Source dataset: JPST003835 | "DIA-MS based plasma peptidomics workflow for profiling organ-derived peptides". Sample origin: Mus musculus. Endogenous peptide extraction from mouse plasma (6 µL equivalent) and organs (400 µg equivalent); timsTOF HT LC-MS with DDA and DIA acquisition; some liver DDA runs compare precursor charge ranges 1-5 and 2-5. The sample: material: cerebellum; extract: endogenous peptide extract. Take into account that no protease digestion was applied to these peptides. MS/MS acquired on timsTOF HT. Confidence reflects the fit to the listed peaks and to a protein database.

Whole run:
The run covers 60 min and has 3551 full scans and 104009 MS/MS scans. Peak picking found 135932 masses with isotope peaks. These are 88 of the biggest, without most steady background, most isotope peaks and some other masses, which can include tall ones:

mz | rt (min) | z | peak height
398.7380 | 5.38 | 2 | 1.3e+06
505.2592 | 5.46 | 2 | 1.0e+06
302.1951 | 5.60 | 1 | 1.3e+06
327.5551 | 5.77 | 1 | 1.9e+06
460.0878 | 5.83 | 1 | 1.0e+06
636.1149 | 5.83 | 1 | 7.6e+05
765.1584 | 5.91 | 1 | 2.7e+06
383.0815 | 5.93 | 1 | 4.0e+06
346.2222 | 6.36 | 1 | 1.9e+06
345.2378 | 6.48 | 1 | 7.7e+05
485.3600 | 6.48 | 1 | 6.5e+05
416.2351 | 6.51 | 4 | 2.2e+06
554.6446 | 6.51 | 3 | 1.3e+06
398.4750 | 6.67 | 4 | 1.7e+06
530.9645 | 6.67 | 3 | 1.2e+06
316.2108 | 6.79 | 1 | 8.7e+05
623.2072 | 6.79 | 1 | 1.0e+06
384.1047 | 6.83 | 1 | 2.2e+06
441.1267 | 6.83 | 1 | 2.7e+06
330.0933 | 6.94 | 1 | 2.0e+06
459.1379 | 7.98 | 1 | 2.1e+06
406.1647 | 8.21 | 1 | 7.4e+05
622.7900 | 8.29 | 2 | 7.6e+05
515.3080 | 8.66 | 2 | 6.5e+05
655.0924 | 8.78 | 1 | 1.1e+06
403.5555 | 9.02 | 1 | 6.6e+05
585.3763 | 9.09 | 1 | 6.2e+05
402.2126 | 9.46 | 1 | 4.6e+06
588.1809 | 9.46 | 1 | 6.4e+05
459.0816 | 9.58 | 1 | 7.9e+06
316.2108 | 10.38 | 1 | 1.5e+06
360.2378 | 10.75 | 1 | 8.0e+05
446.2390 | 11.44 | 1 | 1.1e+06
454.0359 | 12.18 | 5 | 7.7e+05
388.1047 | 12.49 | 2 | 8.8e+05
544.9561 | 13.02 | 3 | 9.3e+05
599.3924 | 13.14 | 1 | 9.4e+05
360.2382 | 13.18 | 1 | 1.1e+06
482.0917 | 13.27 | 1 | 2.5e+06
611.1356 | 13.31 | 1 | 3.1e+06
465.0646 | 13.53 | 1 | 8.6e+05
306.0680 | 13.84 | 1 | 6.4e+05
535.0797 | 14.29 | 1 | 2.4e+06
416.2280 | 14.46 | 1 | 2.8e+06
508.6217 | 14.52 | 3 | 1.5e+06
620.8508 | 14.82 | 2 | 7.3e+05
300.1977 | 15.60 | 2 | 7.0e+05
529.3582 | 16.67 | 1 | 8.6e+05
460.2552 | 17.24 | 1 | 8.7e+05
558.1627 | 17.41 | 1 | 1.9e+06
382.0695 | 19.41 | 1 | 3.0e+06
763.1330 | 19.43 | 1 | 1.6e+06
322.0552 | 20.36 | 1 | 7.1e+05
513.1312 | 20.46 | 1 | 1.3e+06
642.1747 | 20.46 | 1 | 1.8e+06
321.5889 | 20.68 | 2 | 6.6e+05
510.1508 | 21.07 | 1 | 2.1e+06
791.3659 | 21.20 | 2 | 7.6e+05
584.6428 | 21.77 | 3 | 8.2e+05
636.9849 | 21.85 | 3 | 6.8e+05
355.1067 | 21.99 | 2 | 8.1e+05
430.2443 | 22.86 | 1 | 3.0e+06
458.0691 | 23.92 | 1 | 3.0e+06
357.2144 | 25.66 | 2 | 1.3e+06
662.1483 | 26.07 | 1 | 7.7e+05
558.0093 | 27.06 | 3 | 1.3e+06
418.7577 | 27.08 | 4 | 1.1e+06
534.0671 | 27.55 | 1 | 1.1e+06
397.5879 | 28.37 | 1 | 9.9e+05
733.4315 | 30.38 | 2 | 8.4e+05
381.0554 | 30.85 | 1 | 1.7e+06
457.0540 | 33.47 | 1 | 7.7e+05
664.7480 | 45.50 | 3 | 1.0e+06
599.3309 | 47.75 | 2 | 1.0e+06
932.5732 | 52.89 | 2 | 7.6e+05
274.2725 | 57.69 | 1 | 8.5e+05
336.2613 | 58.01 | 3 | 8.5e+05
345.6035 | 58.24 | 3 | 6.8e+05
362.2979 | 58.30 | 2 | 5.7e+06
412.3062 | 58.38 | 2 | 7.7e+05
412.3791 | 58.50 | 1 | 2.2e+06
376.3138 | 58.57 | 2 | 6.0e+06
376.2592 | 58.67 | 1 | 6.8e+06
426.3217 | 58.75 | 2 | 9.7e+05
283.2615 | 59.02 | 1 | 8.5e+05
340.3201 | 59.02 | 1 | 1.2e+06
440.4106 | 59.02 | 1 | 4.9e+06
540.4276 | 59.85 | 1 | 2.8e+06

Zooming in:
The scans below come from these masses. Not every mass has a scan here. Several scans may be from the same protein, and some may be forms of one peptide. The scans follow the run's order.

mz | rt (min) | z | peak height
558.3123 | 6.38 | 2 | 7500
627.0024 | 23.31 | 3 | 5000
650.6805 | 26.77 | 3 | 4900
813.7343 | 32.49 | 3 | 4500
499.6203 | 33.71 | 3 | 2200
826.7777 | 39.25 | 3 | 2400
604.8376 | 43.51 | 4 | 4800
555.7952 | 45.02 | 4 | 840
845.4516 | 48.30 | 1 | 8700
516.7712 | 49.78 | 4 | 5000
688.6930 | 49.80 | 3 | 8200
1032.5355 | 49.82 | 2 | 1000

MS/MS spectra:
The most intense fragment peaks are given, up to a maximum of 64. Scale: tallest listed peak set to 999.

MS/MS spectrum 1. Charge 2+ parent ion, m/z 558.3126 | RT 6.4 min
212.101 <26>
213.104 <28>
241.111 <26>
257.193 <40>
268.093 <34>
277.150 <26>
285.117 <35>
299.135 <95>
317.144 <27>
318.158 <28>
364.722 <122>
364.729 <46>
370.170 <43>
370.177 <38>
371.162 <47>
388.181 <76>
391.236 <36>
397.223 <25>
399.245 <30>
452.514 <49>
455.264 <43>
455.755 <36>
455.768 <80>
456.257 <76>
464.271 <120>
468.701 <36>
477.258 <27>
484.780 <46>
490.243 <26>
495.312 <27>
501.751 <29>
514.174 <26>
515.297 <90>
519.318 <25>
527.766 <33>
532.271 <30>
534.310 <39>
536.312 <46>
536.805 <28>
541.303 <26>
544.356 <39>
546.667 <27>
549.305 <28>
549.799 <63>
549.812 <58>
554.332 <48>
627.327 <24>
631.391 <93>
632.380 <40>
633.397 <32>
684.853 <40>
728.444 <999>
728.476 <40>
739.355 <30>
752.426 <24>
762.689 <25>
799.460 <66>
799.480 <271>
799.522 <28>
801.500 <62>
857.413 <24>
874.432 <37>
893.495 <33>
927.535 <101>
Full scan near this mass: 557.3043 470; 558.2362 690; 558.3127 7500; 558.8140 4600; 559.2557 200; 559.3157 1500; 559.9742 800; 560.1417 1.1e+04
Peptide candidates: {"STQAPSLQKR": "firm, 99%"}
From: Sorting nexin-13 (Snx13, Q6PHS6)
Peak annotations: 299.135 = b3-H2O, 317.144 = b3, 364.722 = y6++, 370.170 = b4-H2O, 371.162 = b4-NH3, 388.181 = b4, 391.236 = y7-H2O++, 455.264 = y8-H2O++, 455.755 = y8-NH3++, 464.271 = y8++, 544.356 = y4, 549.305 = p-H2O++, 549.799 = p-NH3++, 554.332 = int PSLQK, 631.391 = y5, 728.444 = y6, 799.480 = y7, 927.535 = y8

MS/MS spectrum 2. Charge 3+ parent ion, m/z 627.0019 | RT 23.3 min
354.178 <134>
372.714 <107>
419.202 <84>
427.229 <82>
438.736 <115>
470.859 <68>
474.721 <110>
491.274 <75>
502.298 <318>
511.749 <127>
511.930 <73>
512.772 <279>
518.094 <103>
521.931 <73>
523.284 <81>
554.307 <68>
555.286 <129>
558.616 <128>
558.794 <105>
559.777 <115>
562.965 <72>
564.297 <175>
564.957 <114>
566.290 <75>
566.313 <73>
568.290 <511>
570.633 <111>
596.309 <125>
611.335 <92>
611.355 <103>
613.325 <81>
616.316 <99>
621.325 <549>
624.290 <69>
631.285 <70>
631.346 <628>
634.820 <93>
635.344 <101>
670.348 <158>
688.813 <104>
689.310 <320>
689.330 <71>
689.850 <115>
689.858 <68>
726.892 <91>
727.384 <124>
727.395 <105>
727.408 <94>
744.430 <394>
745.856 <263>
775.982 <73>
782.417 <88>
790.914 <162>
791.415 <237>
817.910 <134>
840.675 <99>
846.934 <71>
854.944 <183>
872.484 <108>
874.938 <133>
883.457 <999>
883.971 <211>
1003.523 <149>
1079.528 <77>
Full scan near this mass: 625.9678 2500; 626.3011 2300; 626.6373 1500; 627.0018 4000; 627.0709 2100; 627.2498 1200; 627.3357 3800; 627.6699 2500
Peptide candidates: {"IGQQLAHQMQLEGGKQL": "firm, 99%"}
From: Ribosome biogenesis protein SLX9 homolog (Slx9, P58468)
Peak annotations: 372.714 = y7++, 427.229 = b4, 438.736 = b8++, 502.298 = y5, 523.284 = b5-NH3, 559.777 = b10-NH3++, 566.290 = y10++, 568.290 = b10++, 611.355 = b6, 613.325 = y6-H2O, 616.316 = b11-NH3++, 621.325 = p-NH3+++, 631.346 = y6, 634.820 = y11++, 670.348 = y12++, 726.892 = y13++, 727.395 = y7-NH3, 744.430 = y7, 790.914 = y14++, 791.415 = y14++ iso1, 854.944 = y15++, 872.484 = y8, 874.938 = y16-NH3++, 883.457 = y16++, 1003.523 = y9

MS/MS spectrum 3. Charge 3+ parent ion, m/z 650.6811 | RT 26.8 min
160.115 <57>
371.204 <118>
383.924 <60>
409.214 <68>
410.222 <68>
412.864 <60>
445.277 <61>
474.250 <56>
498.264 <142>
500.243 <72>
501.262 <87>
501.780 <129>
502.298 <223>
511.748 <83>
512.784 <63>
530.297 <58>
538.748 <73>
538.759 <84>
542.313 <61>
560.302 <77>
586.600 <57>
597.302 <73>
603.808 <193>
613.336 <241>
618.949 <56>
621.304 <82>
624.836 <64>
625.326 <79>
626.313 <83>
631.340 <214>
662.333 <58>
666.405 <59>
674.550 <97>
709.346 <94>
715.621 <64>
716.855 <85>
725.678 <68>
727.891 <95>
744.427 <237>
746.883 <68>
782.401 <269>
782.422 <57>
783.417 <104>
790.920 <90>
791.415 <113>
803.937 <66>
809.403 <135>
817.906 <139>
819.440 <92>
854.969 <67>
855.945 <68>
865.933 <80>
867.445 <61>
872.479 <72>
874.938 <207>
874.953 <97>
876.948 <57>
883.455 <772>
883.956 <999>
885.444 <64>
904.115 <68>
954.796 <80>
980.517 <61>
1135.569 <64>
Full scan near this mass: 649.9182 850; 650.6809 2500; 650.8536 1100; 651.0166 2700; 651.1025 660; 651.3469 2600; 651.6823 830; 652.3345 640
Relative to scan 2, this peptide measures about 71.04 Da heavier. Recurring here: that scan's y5, y6, y7, y8, y14++ and y16++. Moved by the same mass, divided by the ion's charge: scan 2's b4 to 498.264 (b5 here), b8++ to 474.250 (b9++ here), b10++ to 603.808 (b11++ here).
Peptide candidates: {"AIGQQLAHQMQLEGGKQL": "firm, 99%"}
From: Ribosome biogenesis protein SLX9 homolog (Slx9, P58468)
Peak annotations: 371.204 = int GGKQ, 410.222 = b8++, 445.277 = y4, 474.250 = b9++, 498.264 = b5, 502.298 = y5, 603.808 = b11++, 613.336 = y6-H2O, 626.313 = y11-NH3++, 631.340 = y6, 744.427 = y7, 782.401 = y14-NH3++, 790.920 = y14++, 791.415 = y14++ iso1, 819.440 = b8, 872.479 = y8, 874.938 = y16-NH3++, 883.455 = y16++, 883.956 = y16++ iso1

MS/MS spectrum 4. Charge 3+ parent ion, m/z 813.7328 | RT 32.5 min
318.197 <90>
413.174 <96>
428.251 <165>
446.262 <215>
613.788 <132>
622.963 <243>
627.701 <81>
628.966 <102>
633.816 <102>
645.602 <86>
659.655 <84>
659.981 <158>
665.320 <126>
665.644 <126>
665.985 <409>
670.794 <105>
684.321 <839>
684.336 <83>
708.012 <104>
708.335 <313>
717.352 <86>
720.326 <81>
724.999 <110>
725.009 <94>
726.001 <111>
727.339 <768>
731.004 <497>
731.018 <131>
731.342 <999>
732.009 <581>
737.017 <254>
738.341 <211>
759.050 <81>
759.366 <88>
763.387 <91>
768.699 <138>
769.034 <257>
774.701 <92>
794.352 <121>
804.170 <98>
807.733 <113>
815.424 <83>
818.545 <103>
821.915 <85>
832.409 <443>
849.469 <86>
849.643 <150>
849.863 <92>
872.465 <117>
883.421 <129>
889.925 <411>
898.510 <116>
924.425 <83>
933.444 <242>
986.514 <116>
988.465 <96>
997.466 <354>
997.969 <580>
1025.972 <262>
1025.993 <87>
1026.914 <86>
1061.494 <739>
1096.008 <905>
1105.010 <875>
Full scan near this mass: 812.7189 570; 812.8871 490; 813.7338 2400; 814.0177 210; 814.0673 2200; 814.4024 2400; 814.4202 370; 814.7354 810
Peptide candidates: {"VEPRTEDSSAHMLPLDSQGASLV": "good, 90%"}
From: Protein phosphatase 1 regulatory subunit 1A (Ppp1r1a, Q9ERT9)
Peak annotations: 428.251 = y5-H2O, 446.262 = y5, 670.794 = b12++, 727.339 = b13++, 763.387 = y15++, 807.733 = p-H2O+++, 832.409 = b15++, 889.925 = b16++, 924.425 = b17-H2O++, 933.444 = b17++, 986.514 = y10, 988.465 = b18-H2O++, 997.466 = b18++, 997.969 = b18++ iso1, 1025.972 = b19++, 1061.494 = b20++, 1096.008 = b21-H2O++, 1105.010 = b21++

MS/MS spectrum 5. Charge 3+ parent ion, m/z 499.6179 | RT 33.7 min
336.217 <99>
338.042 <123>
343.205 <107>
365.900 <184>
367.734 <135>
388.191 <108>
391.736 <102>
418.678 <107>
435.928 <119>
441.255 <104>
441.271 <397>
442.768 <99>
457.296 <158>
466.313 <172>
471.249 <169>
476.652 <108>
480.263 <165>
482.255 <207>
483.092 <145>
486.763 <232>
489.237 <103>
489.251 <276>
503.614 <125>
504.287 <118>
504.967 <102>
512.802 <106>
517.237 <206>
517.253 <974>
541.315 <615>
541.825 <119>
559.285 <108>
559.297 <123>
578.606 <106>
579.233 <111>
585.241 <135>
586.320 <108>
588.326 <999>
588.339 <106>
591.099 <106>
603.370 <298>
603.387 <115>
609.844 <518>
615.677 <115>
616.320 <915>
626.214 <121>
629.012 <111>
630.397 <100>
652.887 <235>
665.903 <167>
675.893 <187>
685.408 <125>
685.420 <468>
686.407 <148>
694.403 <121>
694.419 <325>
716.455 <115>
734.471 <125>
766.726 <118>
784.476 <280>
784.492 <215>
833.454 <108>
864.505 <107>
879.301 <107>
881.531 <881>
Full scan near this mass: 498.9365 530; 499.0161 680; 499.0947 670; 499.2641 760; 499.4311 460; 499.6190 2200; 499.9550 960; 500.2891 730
Peptide candidates: {"RSWSVPVIRHLF": "good, 90%"}
From: DNA (cytosine-5)-methyltransferase 3A (Dnmt3a, O88508) (or a close relative)
Peak annotations: 343.205 = y5++, 441.271 = y7++, 466.313 = int PVIR, 489.251 = a4, 517.253 = b4, 541.315 = b9++, 588.326 = a5, 603.370 = int PVIRH, 609.844 = b10++, 616.320 = b5, 685.420 = y5, 716.455 = int PVIRHL, 784.476 = y6, 864.505 = y7-NH3, 881.531 = y7

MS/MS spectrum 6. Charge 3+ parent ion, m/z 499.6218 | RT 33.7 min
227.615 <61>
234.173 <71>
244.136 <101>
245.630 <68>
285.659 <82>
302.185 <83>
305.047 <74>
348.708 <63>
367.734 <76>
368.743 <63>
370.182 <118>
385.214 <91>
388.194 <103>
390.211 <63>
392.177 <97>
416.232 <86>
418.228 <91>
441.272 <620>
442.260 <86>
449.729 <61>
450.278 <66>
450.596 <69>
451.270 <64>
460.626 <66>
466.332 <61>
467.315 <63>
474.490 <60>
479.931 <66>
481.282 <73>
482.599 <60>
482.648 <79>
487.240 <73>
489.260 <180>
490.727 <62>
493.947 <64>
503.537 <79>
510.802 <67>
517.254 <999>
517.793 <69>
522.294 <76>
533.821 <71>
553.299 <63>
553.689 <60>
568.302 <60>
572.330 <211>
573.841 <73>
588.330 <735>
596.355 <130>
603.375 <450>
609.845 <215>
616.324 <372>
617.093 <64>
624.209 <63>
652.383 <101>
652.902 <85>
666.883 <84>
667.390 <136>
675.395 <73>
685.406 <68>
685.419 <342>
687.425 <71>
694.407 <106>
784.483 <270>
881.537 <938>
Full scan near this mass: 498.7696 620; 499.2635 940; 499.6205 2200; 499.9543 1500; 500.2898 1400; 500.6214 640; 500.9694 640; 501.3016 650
Same precursor as scan 5 and at about the same time. Recurring here: scan 5's b4, b5, b10++, y5, y6, y7 and y7++.
Peptide candidates: {"RSWSVPVIRHLF": "firm, 99%"}
From: DNA (cytosine-5)-methyltransferase 3A (Dnmt3a, O88508) (or a close relative)
Peak annotations: 244.136 = b2, 416.232 = y3, 441.272 = y7++, 489.260 = a4, 493.947 = p-NH3+++, 517.254 = b4, 572.330 = y4, 588.330 = a5, 603.375 = int PVIRH, 609.845 = b10++, 616.324 = b5, 685.419 = y5, 784.483 = y6, 881.537 = y7

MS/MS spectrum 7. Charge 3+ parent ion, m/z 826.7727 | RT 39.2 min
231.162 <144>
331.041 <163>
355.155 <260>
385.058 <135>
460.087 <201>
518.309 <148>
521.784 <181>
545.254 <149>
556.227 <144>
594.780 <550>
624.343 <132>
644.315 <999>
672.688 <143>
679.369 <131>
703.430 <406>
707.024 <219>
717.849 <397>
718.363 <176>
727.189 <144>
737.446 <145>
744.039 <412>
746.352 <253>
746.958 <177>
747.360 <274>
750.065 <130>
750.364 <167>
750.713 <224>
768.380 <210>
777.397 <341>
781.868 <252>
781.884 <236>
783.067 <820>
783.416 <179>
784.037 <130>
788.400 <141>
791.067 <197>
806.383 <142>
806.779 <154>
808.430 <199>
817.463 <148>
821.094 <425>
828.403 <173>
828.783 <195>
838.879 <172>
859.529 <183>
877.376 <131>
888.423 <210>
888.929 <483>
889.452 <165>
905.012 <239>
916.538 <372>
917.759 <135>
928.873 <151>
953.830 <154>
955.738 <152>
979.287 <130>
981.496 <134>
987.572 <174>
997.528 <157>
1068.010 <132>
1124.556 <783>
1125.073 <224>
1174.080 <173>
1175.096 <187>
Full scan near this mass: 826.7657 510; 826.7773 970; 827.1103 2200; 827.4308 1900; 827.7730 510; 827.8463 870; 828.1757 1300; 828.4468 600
Peptide candidates: {"PEQSNDYRVVVFGAGGVGKSSLVL": "firm, 99%"}
From: GTP-binding protein Di-Ras1 (Diras1, Q91Z61)
Peak annotations: 355.155 = b3, 518.309 = y5, 545.254 = b9++, 556.227 = b5, 594.780 = b10++, 644.315 = b11++, 703.430 = y7, 717.849 = b12++, 746.352 = b13++, 781.884 = b14++, 821.094 = p-NH3+++, 838.879 = b16++, 859.529 = y9, 888.423 = b17++, 916.538 = y10, 987.572 = y11, 1068.010 = b21++, 1124.556 = b22++, 1174.080 = b23++

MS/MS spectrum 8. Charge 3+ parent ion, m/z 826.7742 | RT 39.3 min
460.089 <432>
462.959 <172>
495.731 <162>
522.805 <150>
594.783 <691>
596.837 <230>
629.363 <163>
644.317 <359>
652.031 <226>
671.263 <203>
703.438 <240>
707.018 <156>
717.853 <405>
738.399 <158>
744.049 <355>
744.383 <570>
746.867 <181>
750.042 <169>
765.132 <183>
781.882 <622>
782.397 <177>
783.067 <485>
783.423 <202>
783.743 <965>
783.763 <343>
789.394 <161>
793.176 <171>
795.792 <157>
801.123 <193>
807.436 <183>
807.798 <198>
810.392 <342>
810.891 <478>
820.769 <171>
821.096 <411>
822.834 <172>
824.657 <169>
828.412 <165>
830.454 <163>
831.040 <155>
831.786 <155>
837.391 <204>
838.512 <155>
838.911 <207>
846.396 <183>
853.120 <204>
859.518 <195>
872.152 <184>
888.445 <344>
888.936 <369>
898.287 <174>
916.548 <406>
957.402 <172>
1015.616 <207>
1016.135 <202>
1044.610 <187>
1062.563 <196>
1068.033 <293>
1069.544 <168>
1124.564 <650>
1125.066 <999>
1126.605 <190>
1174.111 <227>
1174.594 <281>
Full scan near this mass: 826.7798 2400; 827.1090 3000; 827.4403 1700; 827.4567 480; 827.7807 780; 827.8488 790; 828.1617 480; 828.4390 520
The same precursor as scan 7 and at about the same time. Shared peaks include that scan's b11++, b12++, b14++, b21++, b22++, y7, y9 and y10.
Peptide candidates: {"PEQSNDYRVVVFGAGGVGKSSLVL": "firm, 99%"}
From: GTP-binding protein Di-Ras1 (Diras1, Q91Z61)
Peak annotations: 522.805 = y12++, 594.783 = b10++, 644.317 = b11++, 671.263 = b6, 703.438 = y7, 717.853 = b12++, 781.882 = b14++, 810.392 = b15++, 810.891 = b15++ iso1, 820.769 = p-H2O+++, 821.096 = p-NH3+++, 838.911 = b16++, 859.518 = y9, 888.445 = b17++, 916.548 = y10, 1044.610 = y12, 1062.563 = y21++, 1068.033 = b21++, 1124.564 = b22++, 1125.066 = b22++ iso1, 1126.605 = y22++, 1174.111 = b23++

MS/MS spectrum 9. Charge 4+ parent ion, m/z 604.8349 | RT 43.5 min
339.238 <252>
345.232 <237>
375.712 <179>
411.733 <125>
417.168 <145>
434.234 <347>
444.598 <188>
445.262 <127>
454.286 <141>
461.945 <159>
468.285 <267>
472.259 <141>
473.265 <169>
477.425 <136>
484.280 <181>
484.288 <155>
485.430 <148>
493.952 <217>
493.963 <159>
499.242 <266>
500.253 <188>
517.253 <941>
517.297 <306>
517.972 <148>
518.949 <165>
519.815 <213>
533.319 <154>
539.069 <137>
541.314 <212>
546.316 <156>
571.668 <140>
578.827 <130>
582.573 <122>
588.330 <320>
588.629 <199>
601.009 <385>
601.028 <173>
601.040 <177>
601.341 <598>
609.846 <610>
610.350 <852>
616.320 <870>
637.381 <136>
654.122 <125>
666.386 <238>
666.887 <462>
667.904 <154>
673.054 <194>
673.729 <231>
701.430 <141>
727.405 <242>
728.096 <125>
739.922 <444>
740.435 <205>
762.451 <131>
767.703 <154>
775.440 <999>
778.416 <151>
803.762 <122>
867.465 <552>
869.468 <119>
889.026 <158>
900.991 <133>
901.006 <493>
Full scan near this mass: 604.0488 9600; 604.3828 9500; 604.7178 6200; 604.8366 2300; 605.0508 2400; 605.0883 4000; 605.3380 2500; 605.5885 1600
Compared with scan 6, this peptide measures about 919.47 Da heavier. The peaks in common include that scan's b4, b5 and b10++. Moved by the same mass, divided by the ion's charge: scan 6's y7++ to 901.006 (y15++ here).
Peptide candidates: {"RSWSVPVIRHLFAPLKEYFA": "good, 90%"}
From: DNA (cytosine-5)-methyltransferase 3A (Dnmt3a, O88508)
Peak annotations: 339.238 = int PLK, 434.234 = y7++, 444.598 = b11+++, 468.285 = int PLKE, 499.242 = b4-H2O, 517.253 = b4, 517.297 = b13+++, 541.314 = b9++, 601.009 = y15+++, 601.341 = y15+++ iso1, 609.846 = b10++, 610.350 = b10++ iso1, 616.320 = b5, 666.386 = b11++, 673.054 = b17+++, 727.405 = b18+++, 739.922 = b12++, 775.440 = b13++, 778.416 = int PLKEYF, 867.465 = y7, 901.006 = y15++

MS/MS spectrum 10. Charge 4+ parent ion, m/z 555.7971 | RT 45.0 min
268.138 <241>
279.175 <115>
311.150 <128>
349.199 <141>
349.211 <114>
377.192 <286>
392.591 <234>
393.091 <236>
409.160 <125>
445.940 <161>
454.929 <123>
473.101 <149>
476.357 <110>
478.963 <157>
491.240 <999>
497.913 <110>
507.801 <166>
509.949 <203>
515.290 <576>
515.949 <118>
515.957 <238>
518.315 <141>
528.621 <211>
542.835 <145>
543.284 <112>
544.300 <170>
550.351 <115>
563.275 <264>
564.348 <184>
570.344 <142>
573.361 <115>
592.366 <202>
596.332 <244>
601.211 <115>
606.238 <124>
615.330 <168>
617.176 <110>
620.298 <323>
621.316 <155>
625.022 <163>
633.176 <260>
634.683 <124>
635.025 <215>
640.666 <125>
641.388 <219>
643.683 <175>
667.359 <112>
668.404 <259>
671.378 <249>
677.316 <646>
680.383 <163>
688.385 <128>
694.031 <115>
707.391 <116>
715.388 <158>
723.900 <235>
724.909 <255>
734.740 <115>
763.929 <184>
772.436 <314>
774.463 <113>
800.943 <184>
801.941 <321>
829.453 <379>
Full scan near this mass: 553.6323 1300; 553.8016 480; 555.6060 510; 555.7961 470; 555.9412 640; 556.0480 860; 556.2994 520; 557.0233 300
Peptide candidates: {"RGYWGGPAFLRKLFHLGMN": "good, 90%"}
From: Sulfide:quinone oxidoreductase, mitochondrial (Sqor, Q9R112)
Peak annotations: 349.199 = a3, 377.192 = b3, 515.290 = y13+++, 563.275 = b4, 596.332 = b15+++, 615.330 = y16+++, 620.298 = b5, 677.316 = b6, 688.385 = y11++, 715.388 = y12-NH3++, 723.900 = y12++, 763.929 = y13-NH3++, 772.436 = y13++, 800.943 = y14++, 829.453 = y15++

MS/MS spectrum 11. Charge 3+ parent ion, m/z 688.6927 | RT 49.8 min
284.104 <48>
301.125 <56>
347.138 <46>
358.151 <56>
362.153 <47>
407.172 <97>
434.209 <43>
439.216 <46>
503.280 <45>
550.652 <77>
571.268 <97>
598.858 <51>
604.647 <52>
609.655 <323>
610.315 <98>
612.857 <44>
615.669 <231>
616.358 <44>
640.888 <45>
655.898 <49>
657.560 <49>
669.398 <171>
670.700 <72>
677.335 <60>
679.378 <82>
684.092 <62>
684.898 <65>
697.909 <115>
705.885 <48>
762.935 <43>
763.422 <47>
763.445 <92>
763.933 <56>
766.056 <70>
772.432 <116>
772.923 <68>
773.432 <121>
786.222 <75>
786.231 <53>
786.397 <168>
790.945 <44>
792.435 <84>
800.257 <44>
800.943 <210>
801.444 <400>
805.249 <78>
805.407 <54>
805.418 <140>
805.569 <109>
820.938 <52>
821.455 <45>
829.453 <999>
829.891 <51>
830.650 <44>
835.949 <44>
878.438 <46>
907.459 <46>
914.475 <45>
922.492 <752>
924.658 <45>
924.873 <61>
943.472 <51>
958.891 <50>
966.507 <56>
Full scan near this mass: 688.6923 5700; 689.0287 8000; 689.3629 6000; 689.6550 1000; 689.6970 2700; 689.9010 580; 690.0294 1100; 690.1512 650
Relative to scan 10, this peptide measures about 156.10 Da lighter. Recurring here: that scan's y13++, y14++ and y15++. Moved by the same mass: scan 10's b4 to 407.172 (b3 here).
Peptide candidates: {"GYWGGPAFLRKLFHLGMN": "good, 90%"}
From: Sulfide:quinone oxidoreductase, mitochondrial (Sqor, Q9R112)
Peak annotations: 407.172 = b3, 434.209 = y4, 439.216 = int HLGM, 571.268 = y5, 772.432 = y13++, 792.435 = y14-NH3++, 800.943 = y14++, 801.444 = y14++ iso1, 820.938 = y15-NH3++, 829.453 = y15++, 922.492 = y16++, 966.507 = b17++

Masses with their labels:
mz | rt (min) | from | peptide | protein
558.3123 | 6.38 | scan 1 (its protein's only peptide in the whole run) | STQAPSLQKR | Snx13 (rests on one peptide)
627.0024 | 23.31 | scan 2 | IGQQLAHQMQLEGGKQL | Slx9
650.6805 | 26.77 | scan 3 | AIGQQLAHQMQLEGGKQL | Slx9
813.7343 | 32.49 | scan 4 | VEPRTEDSSAHMLPLDSQGASLV | Ppp1r1a
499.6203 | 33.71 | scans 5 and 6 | RSWSVPVIRHLF | Dnmt3a (or a close relative)
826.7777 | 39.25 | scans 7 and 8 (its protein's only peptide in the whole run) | PEQSNDYRVVVFGAGGVGKSSLVL | Diras1 (rests on one peptide)
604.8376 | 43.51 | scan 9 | RSWSVPVIRHLFAPLKEYFA | Dnmt3a
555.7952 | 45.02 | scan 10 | RGYWGGPAFLRKLFHLGMN | Sqor
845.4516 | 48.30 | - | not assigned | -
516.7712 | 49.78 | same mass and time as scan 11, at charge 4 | GYWGGPAFLRKLFHLGMN | Sqor
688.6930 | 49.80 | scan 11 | GYWGGPAFLRKLFHLGMN | Sqor
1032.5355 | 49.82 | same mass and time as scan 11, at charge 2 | GYWGGPAFLRKLFHLGMN | Sqor

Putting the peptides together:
- Scans 2 and 3: 2 peptides of Ribosome biogenesis protein SLX9 homolog (Slx9, P58468). These scans cover residues 202-219 of its 219 residues.
- Scans 5, 6 and 9: 2 peptides of DNA (cytosine-5)-methyltransferase 3A (Dnmt3a, O88508). These scans cover residues 887-906 of its 908 residues. 1 of the peptides could also come from a close relative.
- Scans 10 and 11: 2 peptides of Sulfide:quinone oxidoreductase, mitochondrial (Sqor, Q9R112). These scans cover residues 432-450 of its 450 residues.